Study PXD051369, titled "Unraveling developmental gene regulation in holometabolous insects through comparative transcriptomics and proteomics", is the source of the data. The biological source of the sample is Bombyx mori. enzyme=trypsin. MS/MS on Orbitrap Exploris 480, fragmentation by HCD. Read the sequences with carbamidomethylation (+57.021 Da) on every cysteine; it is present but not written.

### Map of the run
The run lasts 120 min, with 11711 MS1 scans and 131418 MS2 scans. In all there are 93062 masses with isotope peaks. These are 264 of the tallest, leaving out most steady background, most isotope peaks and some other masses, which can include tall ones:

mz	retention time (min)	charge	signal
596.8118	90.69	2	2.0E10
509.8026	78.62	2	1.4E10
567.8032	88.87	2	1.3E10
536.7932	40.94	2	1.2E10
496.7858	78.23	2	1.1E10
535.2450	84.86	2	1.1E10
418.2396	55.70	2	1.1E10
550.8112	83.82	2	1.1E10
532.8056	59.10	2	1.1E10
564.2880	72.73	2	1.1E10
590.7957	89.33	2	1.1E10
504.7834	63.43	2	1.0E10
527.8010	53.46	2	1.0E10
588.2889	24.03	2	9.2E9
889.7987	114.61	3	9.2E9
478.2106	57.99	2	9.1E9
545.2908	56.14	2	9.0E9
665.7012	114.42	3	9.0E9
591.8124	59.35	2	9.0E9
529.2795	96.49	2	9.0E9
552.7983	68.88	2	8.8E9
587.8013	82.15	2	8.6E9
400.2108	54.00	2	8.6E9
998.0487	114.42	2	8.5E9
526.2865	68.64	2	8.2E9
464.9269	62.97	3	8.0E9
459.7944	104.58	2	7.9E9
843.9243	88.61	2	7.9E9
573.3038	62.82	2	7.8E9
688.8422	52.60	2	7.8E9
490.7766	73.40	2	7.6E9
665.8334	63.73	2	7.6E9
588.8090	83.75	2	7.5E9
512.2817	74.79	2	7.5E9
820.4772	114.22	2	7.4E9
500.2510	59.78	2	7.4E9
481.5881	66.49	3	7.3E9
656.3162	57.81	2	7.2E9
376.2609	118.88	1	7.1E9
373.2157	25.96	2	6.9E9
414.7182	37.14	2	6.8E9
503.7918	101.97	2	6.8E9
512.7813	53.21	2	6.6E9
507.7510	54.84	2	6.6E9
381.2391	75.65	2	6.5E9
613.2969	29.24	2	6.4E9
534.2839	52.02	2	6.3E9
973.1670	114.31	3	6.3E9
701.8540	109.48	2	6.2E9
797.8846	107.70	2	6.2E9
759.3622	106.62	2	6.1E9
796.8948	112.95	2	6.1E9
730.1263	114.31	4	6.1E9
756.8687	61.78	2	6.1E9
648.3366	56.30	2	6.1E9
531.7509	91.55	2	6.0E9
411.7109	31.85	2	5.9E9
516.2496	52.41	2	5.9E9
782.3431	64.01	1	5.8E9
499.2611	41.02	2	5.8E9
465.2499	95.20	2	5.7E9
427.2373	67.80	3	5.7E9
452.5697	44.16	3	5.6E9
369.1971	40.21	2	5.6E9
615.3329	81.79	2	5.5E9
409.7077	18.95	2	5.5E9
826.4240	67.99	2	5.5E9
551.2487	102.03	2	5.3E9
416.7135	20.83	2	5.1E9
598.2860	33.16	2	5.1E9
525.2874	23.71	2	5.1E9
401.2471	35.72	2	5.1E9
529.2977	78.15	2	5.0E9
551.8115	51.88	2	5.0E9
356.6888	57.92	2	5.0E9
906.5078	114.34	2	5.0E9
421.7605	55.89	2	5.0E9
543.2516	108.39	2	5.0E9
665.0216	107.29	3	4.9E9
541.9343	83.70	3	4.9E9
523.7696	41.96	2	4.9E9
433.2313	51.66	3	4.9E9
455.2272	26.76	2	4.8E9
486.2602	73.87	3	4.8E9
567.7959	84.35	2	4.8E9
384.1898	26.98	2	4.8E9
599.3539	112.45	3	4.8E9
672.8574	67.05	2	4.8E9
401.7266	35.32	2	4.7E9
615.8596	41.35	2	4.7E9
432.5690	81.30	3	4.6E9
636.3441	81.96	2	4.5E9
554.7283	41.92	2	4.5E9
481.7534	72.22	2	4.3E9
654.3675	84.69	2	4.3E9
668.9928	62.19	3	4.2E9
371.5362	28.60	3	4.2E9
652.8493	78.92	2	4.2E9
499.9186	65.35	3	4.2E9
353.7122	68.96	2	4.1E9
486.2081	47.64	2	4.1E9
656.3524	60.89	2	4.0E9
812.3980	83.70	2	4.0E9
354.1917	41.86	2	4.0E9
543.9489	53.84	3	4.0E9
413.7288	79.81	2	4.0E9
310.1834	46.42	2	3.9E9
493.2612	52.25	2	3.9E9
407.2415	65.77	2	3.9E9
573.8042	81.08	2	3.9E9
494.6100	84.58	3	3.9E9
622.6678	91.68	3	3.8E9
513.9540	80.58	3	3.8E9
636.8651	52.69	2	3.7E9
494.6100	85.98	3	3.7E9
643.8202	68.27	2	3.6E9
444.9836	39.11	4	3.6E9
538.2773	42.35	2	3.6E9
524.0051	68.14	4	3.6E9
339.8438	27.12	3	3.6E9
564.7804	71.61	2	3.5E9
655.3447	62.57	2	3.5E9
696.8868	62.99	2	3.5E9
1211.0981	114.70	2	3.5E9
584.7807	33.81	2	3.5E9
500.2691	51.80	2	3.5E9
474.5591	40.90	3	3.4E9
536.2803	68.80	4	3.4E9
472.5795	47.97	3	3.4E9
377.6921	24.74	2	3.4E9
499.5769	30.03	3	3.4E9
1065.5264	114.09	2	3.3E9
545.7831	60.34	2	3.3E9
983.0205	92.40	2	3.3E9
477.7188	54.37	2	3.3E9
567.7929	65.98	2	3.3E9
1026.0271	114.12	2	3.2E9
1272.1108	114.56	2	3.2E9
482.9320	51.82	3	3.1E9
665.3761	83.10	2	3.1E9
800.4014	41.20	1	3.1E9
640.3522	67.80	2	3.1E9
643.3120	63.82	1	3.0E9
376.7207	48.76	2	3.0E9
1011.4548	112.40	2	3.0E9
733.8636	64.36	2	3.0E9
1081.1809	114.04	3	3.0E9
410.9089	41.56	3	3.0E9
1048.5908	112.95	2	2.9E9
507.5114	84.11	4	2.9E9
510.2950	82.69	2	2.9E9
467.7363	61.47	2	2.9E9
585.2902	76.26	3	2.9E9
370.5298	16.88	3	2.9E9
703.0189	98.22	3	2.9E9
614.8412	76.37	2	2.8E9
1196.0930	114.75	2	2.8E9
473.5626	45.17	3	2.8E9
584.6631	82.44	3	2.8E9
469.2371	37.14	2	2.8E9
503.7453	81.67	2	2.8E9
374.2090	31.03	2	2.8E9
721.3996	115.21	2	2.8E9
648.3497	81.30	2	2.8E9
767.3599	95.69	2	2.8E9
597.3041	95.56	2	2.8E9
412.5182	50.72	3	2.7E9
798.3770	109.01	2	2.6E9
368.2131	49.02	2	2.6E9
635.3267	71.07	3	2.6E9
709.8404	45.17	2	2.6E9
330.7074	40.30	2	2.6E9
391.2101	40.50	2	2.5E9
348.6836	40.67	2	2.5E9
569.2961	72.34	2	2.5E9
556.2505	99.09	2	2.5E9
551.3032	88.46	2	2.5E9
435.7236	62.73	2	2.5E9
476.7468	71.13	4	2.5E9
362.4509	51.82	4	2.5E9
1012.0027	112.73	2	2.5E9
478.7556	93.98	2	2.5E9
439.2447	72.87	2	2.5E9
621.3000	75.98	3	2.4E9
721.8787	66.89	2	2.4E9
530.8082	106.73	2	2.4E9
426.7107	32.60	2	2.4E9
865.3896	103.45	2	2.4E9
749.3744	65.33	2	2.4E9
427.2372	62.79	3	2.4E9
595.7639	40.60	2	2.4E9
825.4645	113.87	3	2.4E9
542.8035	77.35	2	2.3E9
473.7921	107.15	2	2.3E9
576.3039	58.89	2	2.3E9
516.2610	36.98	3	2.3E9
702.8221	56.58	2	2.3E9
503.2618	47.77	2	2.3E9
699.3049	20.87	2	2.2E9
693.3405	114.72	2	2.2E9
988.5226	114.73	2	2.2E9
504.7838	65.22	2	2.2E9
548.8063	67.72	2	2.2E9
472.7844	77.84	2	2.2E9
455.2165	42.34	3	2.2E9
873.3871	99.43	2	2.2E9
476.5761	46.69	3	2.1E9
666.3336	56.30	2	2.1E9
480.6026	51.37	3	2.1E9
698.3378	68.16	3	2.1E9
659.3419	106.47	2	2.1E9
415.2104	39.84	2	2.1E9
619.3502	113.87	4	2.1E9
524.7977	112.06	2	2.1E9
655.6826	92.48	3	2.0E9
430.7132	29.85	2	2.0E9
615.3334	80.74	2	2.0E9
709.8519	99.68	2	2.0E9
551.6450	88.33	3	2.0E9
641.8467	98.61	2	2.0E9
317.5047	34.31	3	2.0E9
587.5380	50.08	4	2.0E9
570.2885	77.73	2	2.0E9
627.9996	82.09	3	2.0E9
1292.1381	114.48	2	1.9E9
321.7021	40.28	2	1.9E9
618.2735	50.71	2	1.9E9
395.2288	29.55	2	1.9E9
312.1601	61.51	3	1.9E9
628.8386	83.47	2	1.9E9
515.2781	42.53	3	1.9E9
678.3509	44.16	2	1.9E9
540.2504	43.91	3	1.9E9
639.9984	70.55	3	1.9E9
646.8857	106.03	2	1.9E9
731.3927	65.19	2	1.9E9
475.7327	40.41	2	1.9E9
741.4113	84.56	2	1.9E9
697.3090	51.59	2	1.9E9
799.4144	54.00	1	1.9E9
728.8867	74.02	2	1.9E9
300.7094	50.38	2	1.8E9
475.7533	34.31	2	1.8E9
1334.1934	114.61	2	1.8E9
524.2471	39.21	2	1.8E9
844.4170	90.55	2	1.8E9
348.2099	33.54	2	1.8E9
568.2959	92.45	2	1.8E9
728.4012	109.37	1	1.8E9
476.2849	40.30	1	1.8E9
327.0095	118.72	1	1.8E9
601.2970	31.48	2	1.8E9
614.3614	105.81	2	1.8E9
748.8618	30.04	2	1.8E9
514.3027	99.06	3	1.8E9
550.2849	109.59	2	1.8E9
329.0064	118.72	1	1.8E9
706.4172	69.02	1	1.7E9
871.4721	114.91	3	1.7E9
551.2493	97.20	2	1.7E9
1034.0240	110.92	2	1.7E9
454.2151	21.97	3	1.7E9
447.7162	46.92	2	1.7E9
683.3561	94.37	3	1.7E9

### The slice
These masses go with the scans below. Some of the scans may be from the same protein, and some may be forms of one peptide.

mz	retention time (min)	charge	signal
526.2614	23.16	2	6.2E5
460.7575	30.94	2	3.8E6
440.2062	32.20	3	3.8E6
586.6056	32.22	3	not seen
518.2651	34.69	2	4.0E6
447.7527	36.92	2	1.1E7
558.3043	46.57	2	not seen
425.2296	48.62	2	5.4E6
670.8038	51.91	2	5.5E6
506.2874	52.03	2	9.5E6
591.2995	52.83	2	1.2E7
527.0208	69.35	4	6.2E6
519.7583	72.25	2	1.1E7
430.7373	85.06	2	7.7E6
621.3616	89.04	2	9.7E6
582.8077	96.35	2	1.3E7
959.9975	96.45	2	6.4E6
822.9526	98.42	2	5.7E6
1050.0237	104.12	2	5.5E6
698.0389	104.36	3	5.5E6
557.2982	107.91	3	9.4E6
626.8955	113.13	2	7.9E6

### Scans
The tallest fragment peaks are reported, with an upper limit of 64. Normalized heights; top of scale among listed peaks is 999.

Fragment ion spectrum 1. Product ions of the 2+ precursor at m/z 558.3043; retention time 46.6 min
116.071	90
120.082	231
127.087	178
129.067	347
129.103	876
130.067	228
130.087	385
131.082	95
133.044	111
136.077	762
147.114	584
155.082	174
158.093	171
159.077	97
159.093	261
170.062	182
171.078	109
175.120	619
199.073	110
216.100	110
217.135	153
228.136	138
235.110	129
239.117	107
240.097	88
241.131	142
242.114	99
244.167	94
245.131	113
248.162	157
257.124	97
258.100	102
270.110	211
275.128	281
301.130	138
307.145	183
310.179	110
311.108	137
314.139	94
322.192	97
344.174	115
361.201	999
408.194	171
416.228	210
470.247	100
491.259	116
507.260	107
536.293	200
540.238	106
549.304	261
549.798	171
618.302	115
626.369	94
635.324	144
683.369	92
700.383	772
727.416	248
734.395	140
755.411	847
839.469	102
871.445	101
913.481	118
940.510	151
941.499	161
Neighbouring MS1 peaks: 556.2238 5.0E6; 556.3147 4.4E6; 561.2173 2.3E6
Annotated peaks: {"a2": 131.082, "y1-NH3": 158.093, "b2": 159.077, "Imm-W": 159.093, "y1": 175.120, "b3-H2O": 242.114, "y2-NH3": 344.174, "y2": 361.201, "b4": 416.228, "parent-H2O++": 549.304, "parent-NH3++": 549.798, "b6": 626.369, "y5": 700.383, "a7": 727.416, "b7": 755.411, "y7-NH3": 940.510, "b8": 941.499}
Suggested sequence: GTTRPIEWR (prob. 0.99)
Source protein: Aldehyde dehydrogenase (692988, Q2F5I9)

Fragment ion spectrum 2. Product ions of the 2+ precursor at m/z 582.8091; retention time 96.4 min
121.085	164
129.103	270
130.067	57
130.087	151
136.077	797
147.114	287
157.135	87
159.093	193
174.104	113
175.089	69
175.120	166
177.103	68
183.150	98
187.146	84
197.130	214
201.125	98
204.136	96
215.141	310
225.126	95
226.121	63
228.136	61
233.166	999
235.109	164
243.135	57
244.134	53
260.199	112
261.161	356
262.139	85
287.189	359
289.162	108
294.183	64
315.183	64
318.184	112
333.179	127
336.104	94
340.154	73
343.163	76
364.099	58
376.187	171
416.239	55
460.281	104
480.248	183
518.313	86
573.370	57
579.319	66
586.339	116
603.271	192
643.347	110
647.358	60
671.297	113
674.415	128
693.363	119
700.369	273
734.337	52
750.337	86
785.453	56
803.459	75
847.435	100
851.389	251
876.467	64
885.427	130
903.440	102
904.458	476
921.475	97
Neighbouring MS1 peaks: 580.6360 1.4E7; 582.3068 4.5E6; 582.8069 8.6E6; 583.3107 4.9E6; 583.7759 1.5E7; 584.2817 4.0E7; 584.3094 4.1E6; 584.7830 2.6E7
Annotated peaks: {"y1-H2O": 129.103, "y1-NH3": 130.087, "y1": 147.114, "y2": 204.136, "a2": 233.166, "b2": 261.161, "b3": 318.184, "internal-IGDG": 343.163, "y4": 376.187, "y7": 643.347, "y8": 700.369, "y9": 847.435, "y10": 904.458}
Suggested sequence: FLGFGGPIGDGK (prob. 0.99)
Source protein: C14orf124 protein (733038, Q1HPI3)

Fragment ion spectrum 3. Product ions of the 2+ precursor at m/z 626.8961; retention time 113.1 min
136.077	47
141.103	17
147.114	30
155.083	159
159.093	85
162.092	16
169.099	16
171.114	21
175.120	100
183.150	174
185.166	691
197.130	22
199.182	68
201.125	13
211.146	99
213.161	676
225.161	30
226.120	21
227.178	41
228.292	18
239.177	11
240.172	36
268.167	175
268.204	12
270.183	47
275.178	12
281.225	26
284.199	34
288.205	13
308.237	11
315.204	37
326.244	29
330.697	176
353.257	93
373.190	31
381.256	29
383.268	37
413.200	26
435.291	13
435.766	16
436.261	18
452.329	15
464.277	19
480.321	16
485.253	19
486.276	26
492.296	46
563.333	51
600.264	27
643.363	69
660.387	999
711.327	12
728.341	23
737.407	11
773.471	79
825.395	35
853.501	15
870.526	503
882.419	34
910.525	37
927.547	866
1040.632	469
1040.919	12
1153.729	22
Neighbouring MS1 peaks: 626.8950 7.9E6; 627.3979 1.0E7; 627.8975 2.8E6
Annotated peaks: {"internal-PA-CO": 141.103, "internal-GP": 155.083, "internal-PA": 169.099, "internal-LG": 171.114, "y1": 175.120, "internal-PL-CO": 183.150, "a2": 185.166, "internal-LL-CO": 199.182, "internal-PL": 211.146, "b2": 213.161, "internal-PAG": 226.120, "internal-LL": 227.178, "internal-LGP": 268.167, "internal-LLG": 284.199, "y2": 288.205, "b3-H2O": 308.237, "b3": 326.244, "y6++": 330.697, "internal-PAGF": 373.190, "b4": 383.268, "y8++": 435.766, "internal-PLPAG": 436.261, "a5": 452.329, "y9++": 464.277, "b5": 480.321, "internal-PAGFL": 486.276, "y4": 492.296, "y5": 563.333, "y6-NH3": 643.363, "y6": 660.387, "y7": 773.471, "y8-NH3": 853.501, "y8": 870.526, "y9-NH3": 910.525, "y9": 927.547, "y10": 1040.632}
Suggested sequence: VLLGPLPAGFLR (prob. 0.99)
Source protein: Toll-interacting protein (A0A8R2M014)

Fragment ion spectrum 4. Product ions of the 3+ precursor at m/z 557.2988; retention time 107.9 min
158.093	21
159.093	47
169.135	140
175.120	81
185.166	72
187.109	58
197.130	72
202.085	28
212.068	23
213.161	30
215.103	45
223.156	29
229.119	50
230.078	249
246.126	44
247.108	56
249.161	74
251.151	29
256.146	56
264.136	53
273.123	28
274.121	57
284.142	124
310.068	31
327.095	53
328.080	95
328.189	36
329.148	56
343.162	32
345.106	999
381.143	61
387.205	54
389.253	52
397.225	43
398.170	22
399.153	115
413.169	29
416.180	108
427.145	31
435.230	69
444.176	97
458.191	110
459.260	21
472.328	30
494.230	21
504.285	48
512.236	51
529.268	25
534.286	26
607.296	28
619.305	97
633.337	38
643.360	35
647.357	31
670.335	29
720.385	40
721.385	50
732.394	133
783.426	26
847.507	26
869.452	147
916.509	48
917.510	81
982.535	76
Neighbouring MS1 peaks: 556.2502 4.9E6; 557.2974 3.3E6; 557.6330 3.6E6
Annotated peaks: {"y1-NH3": 158.093, "Imm-W": 159.093, "y1": 175.120, "a2": 264.136, "b2-H2O": 274.121, "b3-H2O": 387.205, "y3": 389.253, "internal-LPW": 397.225, "y7++": 435.230, "y4": 504.285, "internal-PWIH": 534.286, "y5": 619.305, "y10++": 633.337, "b5-H2O": 670.335, "y6": 732.394, "b6-H2O": 783.426, "y7": 869.452, "y8": 982.535}
Suggested sequence: QYLPWIHIDDLTR (prob. 0.99)
Source protein: C14orf124 protein (733038, Q1HPI3)

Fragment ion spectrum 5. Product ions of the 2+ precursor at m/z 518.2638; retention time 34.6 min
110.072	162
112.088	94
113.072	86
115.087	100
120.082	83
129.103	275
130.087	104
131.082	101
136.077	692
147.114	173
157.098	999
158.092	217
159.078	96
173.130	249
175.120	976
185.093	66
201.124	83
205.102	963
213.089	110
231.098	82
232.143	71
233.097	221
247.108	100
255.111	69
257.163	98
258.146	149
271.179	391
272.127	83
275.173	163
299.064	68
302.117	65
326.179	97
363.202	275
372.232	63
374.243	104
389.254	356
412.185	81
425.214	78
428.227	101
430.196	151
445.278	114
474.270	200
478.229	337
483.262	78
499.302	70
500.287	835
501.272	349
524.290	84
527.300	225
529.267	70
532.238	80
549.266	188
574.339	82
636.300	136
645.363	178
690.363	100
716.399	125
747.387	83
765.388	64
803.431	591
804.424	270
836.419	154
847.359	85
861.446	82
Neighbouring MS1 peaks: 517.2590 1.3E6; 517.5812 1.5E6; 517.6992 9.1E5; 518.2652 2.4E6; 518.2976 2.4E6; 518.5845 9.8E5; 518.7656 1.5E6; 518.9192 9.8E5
Annotated peaks: {"y1-H2O": 129.103, "y1-NH3": 130.087, "y1": 147.114, "a2": 205.102, "b2": 233.097, "y2-H2O": 257.163, "y2-NH3": 258.146, "internal-AAE": 272.127, "y2": 275.173, "b3-H2O": 302.117, "y3": 374.243, "y4": 445.278, "y6": 645.363, "y7": 716.399, "y8": 803.431}
Suggested sequence: TMSAAEAVQK (prob. 0.99)
Source protein: Aldehyde dehydrogenase (692988, Q2F5I9)

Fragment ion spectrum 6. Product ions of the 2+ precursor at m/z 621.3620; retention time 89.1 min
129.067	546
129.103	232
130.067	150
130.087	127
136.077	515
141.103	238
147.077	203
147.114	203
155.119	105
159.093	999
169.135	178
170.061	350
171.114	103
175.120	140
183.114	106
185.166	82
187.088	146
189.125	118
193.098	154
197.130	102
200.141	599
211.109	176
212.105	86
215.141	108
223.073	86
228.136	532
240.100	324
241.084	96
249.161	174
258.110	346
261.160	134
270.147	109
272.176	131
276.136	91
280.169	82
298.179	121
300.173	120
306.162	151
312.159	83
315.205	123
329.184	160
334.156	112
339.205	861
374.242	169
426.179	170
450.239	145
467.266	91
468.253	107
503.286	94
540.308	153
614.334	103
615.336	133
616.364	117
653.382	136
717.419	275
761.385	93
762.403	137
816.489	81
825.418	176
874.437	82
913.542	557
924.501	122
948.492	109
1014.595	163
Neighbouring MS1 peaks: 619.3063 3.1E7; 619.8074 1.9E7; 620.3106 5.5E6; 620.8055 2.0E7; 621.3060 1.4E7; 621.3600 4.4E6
Annotated peaks: {"y1-H2O": 129.103, "y1-NH3": 130.087, "y1": 147.114, "a2": 200.141, "b2-NH3": 211.109, "b2": 228.136, "y3": 261.160, "internal-TPV-H2O": 280.169, "internal-TPV": 298.179, "y6-NH3++": 300.173, "b3-NH3": 312.159, "b3": 329.184, "y4": 374.242, "y5": 503.286, "internal-PVTLE": 540.308, "y6": 616.364, "y7": 717.419, "y8": 816.489, "y9": 913.542, "y10": 1014.595}
Suggested sequence: NLTPVTLELGGK (prob. 0.99)
Source protein: Aldehyde dehydrogenase (692988, Q2F5I9)

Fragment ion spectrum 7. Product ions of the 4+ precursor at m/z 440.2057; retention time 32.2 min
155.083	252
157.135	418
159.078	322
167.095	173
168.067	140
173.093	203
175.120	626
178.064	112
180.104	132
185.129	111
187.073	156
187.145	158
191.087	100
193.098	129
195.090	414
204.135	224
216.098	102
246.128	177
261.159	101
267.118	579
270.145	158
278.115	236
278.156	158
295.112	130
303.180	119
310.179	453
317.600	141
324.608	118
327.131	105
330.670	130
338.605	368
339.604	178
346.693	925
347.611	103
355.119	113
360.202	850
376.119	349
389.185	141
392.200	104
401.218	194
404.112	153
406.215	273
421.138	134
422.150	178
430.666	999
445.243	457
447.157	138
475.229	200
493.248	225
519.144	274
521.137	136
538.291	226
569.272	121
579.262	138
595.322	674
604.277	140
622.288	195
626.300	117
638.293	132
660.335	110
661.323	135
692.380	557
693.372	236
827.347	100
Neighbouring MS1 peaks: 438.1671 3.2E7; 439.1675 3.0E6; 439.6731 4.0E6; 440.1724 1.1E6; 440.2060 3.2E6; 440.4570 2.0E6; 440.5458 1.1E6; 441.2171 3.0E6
Annotated peaks: {"y2": 204.135, "y3": 261.159, "y5": 445.243, "y7": 661.323}
Suggested sequence: VGHCIYETHTDPSGGK (prob. 0.90)
Source protein: Toll-interacting protein (A0A8R2M014)

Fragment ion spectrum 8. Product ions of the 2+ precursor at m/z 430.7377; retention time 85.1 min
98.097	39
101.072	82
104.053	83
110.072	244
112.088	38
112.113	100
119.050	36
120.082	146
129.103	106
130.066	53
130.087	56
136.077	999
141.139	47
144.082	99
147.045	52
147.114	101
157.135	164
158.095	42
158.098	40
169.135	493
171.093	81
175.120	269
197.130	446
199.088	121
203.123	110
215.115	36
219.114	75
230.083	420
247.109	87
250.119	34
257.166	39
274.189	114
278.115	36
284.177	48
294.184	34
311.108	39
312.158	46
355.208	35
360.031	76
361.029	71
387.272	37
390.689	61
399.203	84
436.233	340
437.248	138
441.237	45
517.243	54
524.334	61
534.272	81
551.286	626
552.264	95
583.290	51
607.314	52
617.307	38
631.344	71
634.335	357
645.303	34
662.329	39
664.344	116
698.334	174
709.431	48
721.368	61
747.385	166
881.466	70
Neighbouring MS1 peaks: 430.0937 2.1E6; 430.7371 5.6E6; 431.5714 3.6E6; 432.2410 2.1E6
Annotated peaks: no assignments
Suggested sequence: not identified

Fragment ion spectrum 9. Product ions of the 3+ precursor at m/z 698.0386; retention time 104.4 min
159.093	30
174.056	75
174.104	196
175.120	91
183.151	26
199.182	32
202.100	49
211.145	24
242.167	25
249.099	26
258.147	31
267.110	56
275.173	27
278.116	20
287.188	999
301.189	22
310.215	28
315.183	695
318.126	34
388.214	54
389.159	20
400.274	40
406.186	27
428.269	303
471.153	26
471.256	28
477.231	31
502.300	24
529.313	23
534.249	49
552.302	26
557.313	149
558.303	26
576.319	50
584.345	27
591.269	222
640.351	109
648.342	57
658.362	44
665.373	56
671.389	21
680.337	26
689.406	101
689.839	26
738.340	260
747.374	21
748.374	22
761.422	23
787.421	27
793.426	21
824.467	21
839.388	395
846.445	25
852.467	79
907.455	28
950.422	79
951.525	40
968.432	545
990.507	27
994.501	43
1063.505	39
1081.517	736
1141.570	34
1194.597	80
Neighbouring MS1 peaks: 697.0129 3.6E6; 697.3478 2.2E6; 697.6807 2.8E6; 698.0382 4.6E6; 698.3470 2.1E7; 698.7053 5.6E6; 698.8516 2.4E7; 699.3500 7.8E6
Annotated peaks: {"b2-H2O": 249.099, "y2-NH3": 258.147, "b2": 267.110, "y2": 275.173, "y4": 502.300, "b5-H2O": 558.303, "b5": 576.319, "y5-NH3": 648.342, "y5": 665.373, "b6-H2O": 671.389, "b6": 689.406, "y6": 793.426, "a7": 824.467, "b7": 852.467, "b8": 951.525, "y8": 994.501, "y9": 1141.570}
Suggested sequence: EHPLVLYVFSNQYNIQK (prob. 0.90)
Source protein: Aldehyde dehydrogenase (692988, Q2F5I9)

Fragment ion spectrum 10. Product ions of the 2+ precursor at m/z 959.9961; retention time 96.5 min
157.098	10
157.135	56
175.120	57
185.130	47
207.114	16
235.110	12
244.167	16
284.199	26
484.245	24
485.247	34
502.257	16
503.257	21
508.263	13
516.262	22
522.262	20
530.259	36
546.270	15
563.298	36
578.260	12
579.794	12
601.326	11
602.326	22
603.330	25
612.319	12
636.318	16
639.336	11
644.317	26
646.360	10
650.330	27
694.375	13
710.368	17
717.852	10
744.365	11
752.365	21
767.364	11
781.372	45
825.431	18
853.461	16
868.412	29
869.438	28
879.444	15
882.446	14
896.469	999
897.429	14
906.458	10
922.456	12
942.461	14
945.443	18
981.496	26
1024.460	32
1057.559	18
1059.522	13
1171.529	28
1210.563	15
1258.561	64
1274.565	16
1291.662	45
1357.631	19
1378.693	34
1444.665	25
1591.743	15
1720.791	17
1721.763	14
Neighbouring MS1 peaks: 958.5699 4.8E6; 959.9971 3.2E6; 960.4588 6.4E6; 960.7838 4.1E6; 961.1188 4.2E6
Annotated peaks: {"b2": 157.098, "y6": 767.364, "y7": 868.412, "y8": 981.496, "y11": 1291.662, "y12": 1378.693}
Suggested sequence: GVLN[Deamidated]GVSPNVITNEEFTK (prob. 0.80); something else (prob. 0.20)
Source protein: C14orf124 protein (733038, Q1HPI3), if the peptide is right

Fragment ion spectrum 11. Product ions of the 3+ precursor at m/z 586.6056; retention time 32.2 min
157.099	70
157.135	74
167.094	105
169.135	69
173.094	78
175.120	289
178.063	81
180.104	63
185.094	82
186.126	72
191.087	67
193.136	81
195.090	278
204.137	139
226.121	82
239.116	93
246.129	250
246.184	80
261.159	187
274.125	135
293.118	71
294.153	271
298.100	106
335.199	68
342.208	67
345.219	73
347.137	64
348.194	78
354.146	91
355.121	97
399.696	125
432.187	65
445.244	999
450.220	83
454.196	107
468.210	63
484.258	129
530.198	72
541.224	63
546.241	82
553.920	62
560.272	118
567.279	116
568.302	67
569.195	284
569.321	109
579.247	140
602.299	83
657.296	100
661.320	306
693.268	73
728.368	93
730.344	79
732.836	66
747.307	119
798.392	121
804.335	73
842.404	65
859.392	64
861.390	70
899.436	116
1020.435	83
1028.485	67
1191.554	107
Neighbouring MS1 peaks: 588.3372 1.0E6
The same neutral mass as scan 7, in a different charge state and at about the same time. Shared peaks include that scan's y2, y3, y5 and y7.
Annotated peaks: {"b2": 157.099, "y2-H2O": 186.126, "y2": 204.137, "y3": 261.159, "y4": 348.194, "internal-HTD": 354.146, "internal-GHC": 355.121, "y8++": 399.696, "y5": 445.244, "y9++": 450.220, "b4": 454.196, "internal-GHCI": 468.210, "y6": 560.272, "b5": 567.279, "b11++": 657.296, "y7": 661.320, "b6": 730.344, "y13++": 732.836, "y8": 798.392, "b7": 859.392, "y9": 899.436, "y10": 1028.485, "y11": 1191.554}
Suggested sequence: VGHCIYETHTDPSGGK (prob. 0.99)
Source protein: Toll-interacting protein (A0A8R2M014)

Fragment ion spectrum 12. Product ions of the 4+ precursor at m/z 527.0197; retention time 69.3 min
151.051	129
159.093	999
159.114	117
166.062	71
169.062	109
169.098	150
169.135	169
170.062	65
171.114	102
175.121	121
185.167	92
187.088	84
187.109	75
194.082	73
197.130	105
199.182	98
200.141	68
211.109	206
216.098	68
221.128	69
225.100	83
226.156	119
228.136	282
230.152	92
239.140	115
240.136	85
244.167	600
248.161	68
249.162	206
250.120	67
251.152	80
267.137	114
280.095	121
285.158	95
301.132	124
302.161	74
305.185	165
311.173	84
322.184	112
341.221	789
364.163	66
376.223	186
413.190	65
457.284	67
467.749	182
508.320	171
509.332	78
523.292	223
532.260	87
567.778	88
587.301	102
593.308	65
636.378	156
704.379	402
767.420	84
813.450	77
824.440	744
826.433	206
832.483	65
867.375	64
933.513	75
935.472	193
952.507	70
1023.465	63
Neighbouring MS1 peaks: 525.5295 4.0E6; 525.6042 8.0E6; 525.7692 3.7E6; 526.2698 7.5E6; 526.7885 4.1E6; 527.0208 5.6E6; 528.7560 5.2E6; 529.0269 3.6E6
Annotated peaks: {"Imm-W": 159.093, "y3++": 171.114, "b2": 216.098, "y2-H2O": 226.156, "y2": 244.167, "b3-H2O": 311.173, "y3": 341.221, "internal-PEH": 364.163, "y6": 704.379, "y7": 832.483, "y8": 933.513}
Suggested sequence: NTLHYLDEWTKPEHPPK (prob. 0.90)
Source protein: Aldehyde dehydrogenase (692988, Q2F5I9)
Likely interfering peptide: VQGMLFAGTK/2 at m/z 526.29, with b2 228.136, y2 248.161, b3 285.158, y3 305.185, y4 376.223, y5 523.292, y6 636.378, y7 767.420, y8 824.440

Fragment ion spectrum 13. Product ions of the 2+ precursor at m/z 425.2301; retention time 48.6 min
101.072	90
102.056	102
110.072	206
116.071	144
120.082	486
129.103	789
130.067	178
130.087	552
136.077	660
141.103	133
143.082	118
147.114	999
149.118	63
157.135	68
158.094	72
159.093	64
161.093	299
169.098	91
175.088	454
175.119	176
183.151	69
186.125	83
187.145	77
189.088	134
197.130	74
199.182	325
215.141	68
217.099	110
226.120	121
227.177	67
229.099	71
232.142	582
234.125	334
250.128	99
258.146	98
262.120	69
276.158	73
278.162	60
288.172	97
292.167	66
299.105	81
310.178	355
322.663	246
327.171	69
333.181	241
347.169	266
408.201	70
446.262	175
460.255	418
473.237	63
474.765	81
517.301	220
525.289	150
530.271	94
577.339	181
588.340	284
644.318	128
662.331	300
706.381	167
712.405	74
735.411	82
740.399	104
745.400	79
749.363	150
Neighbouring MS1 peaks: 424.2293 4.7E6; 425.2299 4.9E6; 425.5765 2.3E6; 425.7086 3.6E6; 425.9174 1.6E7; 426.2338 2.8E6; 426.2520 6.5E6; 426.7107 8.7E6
Annotated peaks: {"Imm-E": 102.056, "Imm-F": 120.082, "y1-H2O": 129.103, "y1-NH3": 130.087, "y1": 147.114, "a2": 234.125, "y2-H2O": 258.146, "b2": 262.120, "y2": 276.158, "y3": 333.181, "y4": 446.262, "y5": 517.301, "y6": 588.340, "y7": 735.411}
Suggested sequence: NFAAIGEK (prob. 0.99)
Source protein: Aldehyde dehydrogenase (692988, Q2F5I9)

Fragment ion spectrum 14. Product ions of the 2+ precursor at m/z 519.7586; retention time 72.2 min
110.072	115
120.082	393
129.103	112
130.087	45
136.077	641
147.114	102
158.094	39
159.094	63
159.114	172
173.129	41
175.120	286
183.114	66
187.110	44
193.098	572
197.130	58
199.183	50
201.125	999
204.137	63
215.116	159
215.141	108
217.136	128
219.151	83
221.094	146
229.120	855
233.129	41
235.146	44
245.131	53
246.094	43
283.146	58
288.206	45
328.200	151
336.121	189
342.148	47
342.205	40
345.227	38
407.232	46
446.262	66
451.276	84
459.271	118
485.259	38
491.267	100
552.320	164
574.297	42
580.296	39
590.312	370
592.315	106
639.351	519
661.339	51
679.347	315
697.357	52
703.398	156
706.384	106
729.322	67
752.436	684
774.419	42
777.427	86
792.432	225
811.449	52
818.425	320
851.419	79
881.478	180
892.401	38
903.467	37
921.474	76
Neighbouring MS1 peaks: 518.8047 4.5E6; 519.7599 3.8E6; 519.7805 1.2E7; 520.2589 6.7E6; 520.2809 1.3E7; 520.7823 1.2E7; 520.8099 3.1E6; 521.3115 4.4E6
Annotated peaks: {"Imm-Y": 136.077, "y1-NH3": 158.094, "y1": 175.120, "a2": 193.098, "b2": 221.094, "y3-NH3": 328.200, "b3": 336.121, "y3": 345.227, "y4": 459.271, "y5": 590.312, "y6": 703.398, "y7": 818.425}
Suggested sequence: GYDIMNVAR (prob. 0.99)
Source protein: C14orf124 protein (733038, Q1HPI3)

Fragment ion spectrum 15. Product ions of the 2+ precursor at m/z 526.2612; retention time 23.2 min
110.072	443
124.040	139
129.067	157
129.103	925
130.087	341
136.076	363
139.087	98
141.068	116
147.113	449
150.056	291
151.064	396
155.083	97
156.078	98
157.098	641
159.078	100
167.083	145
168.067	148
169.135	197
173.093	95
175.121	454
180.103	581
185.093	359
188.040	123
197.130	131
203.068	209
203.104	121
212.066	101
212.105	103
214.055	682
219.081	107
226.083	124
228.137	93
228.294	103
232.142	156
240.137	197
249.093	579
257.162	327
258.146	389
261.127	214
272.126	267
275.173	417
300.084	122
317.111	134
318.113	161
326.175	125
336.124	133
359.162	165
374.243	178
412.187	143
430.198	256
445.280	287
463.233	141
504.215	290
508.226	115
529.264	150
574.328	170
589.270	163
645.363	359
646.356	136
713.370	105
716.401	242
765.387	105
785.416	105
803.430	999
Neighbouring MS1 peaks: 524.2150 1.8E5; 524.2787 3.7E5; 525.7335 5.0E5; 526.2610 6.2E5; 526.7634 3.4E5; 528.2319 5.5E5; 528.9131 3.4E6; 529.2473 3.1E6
Relative to scan 5, the neutral mass is about 15.99 Da heavier. The peaks in common include scan 5's y1, y2, y3, y4, y6, y7 and y8. Shifted by that mass: that scan's b2 to 249.093.
Annotated peaks: {"y1-H2O": 129.103, "y1-NH3": 130.087, "y1": 147.113, "b2-CH4SO": 185.093, "b2": 249.093, "y2-H2O": 257.162, "y2-NH3": 258.146, "b3-CH4SO": 272.126, "y2": 275.173, "b3-H2O": 318.113, "b3": 336.124, "internal-SAAE": 359.162, "y3": 374.243, "y4": 445.280, "y5": 574.328, "y6": 645.363, "y7": 716.401, "y8-H2O": 785.416, "y8": 803.430}
Suggested sequence: TM[Oxidation]SAAEAVQK (prob. 0.99)
Source protein: Aldehyde dehydrogenase (692988, Q2F5I9)

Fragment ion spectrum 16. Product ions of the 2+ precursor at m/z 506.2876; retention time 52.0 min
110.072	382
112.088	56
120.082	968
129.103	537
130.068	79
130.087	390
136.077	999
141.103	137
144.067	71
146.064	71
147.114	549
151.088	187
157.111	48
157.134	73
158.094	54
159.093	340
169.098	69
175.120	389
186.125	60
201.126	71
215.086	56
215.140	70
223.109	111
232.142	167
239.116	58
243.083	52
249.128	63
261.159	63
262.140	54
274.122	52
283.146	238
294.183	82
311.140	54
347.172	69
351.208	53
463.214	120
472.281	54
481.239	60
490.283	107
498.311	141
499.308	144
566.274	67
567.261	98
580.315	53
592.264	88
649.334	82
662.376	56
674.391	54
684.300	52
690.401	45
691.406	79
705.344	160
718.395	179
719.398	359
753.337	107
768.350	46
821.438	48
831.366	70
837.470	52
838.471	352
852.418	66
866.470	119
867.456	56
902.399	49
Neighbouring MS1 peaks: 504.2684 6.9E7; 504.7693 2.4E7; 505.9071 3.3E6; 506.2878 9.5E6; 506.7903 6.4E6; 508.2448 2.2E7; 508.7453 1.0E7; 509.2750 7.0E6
Annotated peaks: {"Imm-R-NH3": 112.088, "Imm-F": 120.082, "y1-H2O": 129.103, "y1-NH3": 130.087, "Imm-Y": 136.077, "y1": 147.114, "y4-NH3++": 249.128, "y2": 294.183, "y3": 351.208, "b4": 498.311, "a6": 690.401, "b6": 718.395, "y7-H2O": 837.470}
Suggested sequence: RVLEYGFK (prob. 0.90)
Source protein: C14orf124 protein (733038, Q1HPI3)

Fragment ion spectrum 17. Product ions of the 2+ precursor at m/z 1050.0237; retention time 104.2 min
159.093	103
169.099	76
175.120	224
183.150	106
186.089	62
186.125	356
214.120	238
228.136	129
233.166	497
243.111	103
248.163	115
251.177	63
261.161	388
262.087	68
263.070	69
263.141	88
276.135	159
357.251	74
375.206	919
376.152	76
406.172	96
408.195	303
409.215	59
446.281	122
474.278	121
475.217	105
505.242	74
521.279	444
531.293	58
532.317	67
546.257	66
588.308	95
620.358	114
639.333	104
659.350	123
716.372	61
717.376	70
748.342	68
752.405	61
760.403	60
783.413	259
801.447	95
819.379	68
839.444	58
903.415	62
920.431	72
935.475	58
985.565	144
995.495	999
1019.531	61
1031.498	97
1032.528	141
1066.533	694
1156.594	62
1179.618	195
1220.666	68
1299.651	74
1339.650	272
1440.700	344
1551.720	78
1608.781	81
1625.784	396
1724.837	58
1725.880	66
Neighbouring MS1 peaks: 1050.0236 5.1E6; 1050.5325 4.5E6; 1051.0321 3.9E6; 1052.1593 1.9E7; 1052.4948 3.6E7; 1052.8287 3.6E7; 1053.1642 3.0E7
Annotated peaks: {"internal-AP": 169.099, "internal-GQ": 186.089, "internal-NV-CO": 186.125, "internal-NV": 214.120, "internal-IN": 228.136, "a2": 233.166, "y2": 248.163, "b2": 261.161, "internal-TC": 262.087, "internal-YV": 263.141, "b3": 375.206, "internal-PDY": 376.152, "y3": 408.195, "a4": 446.281, "b4": 474.278, "y4": 521.279, "b5": 531.293, "internal-PDYVL": 588.308, "b6": 659.350, "internal-PDYVLC": 748.342, "b7": 760.403, "y6": 783.413, "b8-NH3": 903.415, "b8": 920.431, "y8": 995.495, "y9": 1066.533, "y10": 1179.618, "y11": 1339.650, "y12": 1440.700, "y13-NH3": 1551.720, "y14": 1625.784, "y15": 1724.837}
Suggested sequence: FINVGQTCIAPDYVLCTK (prob. 0.99)
Source protein: Aldehyde dehydrogenase (692988, Q2F5I9)

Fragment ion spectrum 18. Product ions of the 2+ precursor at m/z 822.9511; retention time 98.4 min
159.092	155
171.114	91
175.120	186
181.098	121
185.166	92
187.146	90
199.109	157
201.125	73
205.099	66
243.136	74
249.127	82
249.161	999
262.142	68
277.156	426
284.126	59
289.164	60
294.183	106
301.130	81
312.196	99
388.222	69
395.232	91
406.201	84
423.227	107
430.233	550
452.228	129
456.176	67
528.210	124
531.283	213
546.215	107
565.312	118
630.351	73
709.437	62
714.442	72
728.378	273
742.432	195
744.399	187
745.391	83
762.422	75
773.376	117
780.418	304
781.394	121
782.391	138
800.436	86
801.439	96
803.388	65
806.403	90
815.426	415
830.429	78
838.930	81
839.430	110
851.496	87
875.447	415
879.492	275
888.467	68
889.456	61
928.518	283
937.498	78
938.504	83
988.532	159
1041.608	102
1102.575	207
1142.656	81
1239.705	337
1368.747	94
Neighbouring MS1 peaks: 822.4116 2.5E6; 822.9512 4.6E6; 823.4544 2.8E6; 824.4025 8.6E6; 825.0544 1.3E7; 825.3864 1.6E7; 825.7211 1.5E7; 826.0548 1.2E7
Annotated peaks: {"a2": 249.161, "y2": 262.142, "b2": 277.156, "internal-PAD": 284.126, "internal-PTI-H2O": 294.183, "internal-PTI": 312.196, "b3": 406.201, "y4": 430.233, "y5": 531.283, "y6": 630.351, "y7": 744.399, "y8": 815.426, "y9": 928.518, "y10": 1041.608, "y11": 1142.656, "y12": 1239.705, "y13": 1368.747}
Suggested sequence: YIEPTILANVTPADK (prob. 0.99)
Source protein: Aldehyde dehydrogenase (692988, Q2F5I9)

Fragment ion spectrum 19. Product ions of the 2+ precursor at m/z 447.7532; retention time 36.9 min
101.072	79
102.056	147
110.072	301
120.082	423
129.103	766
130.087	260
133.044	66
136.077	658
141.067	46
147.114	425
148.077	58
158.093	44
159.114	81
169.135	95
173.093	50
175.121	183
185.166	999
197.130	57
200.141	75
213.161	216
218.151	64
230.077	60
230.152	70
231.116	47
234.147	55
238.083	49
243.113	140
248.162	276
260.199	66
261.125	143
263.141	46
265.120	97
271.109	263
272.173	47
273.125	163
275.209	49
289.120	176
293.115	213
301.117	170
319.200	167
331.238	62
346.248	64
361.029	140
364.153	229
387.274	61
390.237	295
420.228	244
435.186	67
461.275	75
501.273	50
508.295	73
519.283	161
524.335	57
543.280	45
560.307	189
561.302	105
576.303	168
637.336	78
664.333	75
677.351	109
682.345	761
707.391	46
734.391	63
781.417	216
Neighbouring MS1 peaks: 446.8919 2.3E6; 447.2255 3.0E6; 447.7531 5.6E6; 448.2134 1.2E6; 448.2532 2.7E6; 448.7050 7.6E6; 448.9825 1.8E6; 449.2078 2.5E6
Annotated peaks: {"Imm-E": 102.056, "y1-H2O": 129.103, "y1-NH3": 130.087, "Imm-Y": 136.077, "y1": 147.114, "internal-AT": 173.093, "a2": 185.166, "b2": 213.161, "y2-H2O": 230.152, "y2": 248.162, "internal-VY": 263.141, "internal-YE-CO": 265.120, "internal-YE": 293.115, "y3": 319.200, "internal-YEA": 364.153, "y4": 390.237, "y5-H2O": 501.273, "y5": 519.283, "b5": 576.303, "y6-H2O": 664.333, "y6": 682.345, "y7": 781.417}
Suggested sequence: IVYEAATK (prob. 0.99)
Source protein: Aldehyde dehydrogenase (692988, Q2F5I9)

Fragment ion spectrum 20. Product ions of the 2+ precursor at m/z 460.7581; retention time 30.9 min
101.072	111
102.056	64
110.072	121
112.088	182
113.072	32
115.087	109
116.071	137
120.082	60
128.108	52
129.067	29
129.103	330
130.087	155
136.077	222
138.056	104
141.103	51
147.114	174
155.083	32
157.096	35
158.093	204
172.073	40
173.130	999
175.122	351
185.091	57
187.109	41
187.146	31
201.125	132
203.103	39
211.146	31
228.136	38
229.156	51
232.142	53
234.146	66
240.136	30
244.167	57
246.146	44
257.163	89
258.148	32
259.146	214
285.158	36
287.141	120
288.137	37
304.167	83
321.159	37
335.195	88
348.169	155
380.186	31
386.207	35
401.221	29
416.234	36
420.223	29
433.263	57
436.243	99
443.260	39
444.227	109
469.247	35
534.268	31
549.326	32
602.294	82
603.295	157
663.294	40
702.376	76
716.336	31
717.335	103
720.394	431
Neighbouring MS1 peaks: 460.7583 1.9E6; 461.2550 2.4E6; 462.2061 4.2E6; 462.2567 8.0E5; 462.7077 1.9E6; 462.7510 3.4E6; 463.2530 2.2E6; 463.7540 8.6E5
Annotated peaks: {"y1-H2O": 129.103, "y1-NH3": 130.087, "y1": 147.114, "a2": 173.130, "b2": 201.125, "y2": 234.146, "b3-H2O": 240.136, "b3": 258.148, "internal-GNL": 285.158, "y3": 335.195, "internal-GNLT": 386.207, "y4": 436.243, "y5": 549.326, "y7-H2O": 702.376, "y7": 720.394}
Suggested sequence: TVGNLTTSK (prob. 0.99)
Source protein: Aldehyde dehydrogenase (692988, Q2F5I9)

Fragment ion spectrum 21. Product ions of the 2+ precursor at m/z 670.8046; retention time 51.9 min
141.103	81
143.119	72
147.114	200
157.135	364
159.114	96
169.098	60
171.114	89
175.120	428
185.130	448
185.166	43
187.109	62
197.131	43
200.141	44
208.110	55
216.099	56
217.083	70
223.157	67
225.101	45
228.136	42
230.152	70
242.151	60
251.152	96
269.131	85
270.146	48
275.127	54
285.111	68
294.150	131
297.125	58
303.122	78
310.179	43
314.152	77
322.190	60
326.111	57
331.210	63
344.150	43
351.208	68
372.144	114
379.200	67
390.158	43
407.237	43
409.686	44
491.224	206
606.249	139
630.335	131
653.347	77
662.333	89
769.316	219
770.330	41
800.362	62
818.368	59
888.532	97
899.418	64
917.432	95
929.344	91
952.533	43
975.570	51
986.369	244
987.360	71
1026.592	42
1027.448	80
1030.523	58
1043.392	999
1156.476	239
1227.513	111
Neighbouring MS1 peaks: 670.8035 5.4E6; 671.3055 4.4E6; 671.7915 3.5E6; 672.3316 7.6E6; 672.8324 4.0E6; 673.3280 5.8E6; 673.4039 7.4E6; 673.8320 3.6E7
Annotated peaks: {"internal-IG-CO": 143.119, "a2": 157.135, "internal-IG": 171.114, "y1": 175.120, "b2": 185.130, "internal-IGG": 228.136, "internal-AIG": 242.151, "y4": 491.224, "y5": 606.249, "y6": 769.316, "y7": 929.344, "y8": 986.369, "y9": 1043.392, "y10": 1156.476, "y11": 1227.513}
Suggested sequence: IAIGGCYDSNDR (prob. 0.99)
Source protein: Aldehyde dehydrogenase (692988, Q2F5I9)

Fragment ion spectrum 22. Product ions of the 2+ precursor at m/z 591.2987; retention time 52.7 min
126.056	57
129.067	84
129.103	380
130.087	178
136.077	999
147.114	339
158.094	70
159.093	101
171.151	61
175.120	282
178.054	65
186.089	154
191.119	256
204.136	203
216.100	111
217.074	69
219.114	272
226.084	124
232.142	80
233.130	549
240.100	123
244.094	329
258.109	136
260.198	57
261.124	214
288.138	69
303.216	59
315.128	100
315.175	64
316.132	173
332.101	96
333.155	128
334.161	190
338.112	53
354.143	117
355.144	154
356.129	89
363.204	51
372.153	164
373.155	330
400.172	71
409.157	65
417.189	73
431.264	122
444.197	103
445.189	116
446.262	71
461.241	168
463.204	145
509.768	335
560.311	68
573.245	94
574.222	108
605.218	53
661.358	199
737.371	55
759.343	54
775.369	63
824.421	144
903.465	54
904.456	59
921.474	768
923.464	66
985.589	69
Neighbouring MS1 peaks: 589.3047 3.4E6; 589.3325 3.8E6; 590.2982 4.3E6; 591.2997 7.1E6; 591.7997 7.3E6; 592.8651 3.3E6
Annotated peaks: {"y1-H2O": 129.103, "y1-NH3": 130.087, "Imm-Y": 136.077, "y1": 147.114, "a2": 233.130, "y2": 260.198, "b2": 261.124, "y4": 431.264, "y8++": 461.241, "y9++": 509.768, "y5": 560.311, "y6": 661.358, "y7": 824.421, "y8-H2O": 903.465, "y8-NH3": 904.456, "y8": 921.474}
Suggested sequence: YPPYTEGNLK (prob. 0.99)
Source protein: Aldehyde dehydrogenase (692988, Q2F5I9)

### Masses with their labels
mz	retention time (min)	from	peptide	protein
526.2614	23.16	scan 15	TM[Oxidation]SAAEAVQK	Aldehyde dehydrogenase (Q2F5I9)
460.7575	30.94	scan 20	TVGNLTTSK	Aldehyde dehydrogenase (Q2F5I9)
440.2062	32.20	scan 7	VGHCIYETHTDPSGGK	Toll-interacting protein (A0A8R2M014)
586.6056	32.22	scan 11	VGHCIYETHTDPSGGK	Toll-interacting protein (A0A8R2M014)
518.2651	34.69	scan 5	TMSAAEAVQK	Aldehyde dehydrogenase (Q2F5I9)
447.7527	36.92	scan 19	IVYEAATK	Aldehyde dehydrogenase (Q2F5I9)
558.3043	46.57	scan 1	GTTRPIEWR	Aldehyde dehydrogenase (Q2F5I9)
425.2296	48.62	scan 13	NFAAIGEK	Aldehyde dehydrogenase (Q2F5I9)
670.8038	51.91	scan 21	IAIGGCYDSNDR	Aldehyde dehydrogenase (Q2F5I9)
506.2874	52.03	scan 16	RVLEYGFK	C14orf124 protein (Q1HPI3)
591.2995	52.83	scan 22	YPPYTEGNLK	Aldehyde dehydrogenase (Q2F5I9)
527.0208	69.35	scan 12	NTLHYLDEWTKPEHPPK	Aldehyde dehydrogenase (Q2F5I9)
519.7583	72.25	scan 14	GYDIMNVAR	C14orf124 protein (Q1HPI3)
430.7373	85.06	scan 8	unknown	-
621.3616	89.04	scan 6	NLTPVTLELGGK	Aldehyde dehydrogenase (Q2F5I9)
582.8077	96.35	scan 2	FLGFGGPIGDGK	C14orf124 protein (Q1HPI3)
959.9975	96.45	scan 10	GVLN[Deamidated]GVSPNVITNEEFTK (uncertain)	C14orf124 protein (Q1HPI3), if the peptide is right
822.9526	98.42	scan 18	YIEPTILANVTPADK	Aldehyde dehydrogenase (Q2F5I9)
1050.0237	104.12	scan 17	FINVGQTCIAPDYVLCTK	Aldehyde dehydrogenase (Q2F5I9)
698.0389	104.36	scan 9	EHPLVLYVFSNQYNIQK	Aldehyde dehydrogenase (Q2F5I9)
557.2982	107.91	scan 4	QYLPWIHIDDLTR	C14orf124 protein (Q1HPI3)
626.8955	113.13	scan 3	VLLGPLPAGFLR	Toll-interacting protein (A0A8R2M014)

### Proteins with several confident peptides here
- Scans 1, 5, 6, 9, 12, 13, 15, 17, 18, 19, 20, 21 and 22: 12 peptides of Aldehyde dehydrogenase (692988, Q2F5I9). These scans cover residues 2-10, 13-22, 30-38, 85-101, 207-226, 249-266, 317-343, 373-389, 446-453 and 459-468 of its 512 residues.
- Scans 2, 4, 14 and 16: 4 peptides of C14orf124 protein (733038, Q1HPI3). These scans cover residues 27-35, 179-203 and 274-281 of its 303 residues. Scan 10 may belong here too.
- Scans 3, 7 and 11: 2 peptides of Toll-interacting protein (A0A8R2M014). These scans cover residues 17-28 and 92-107 of its 273 residues.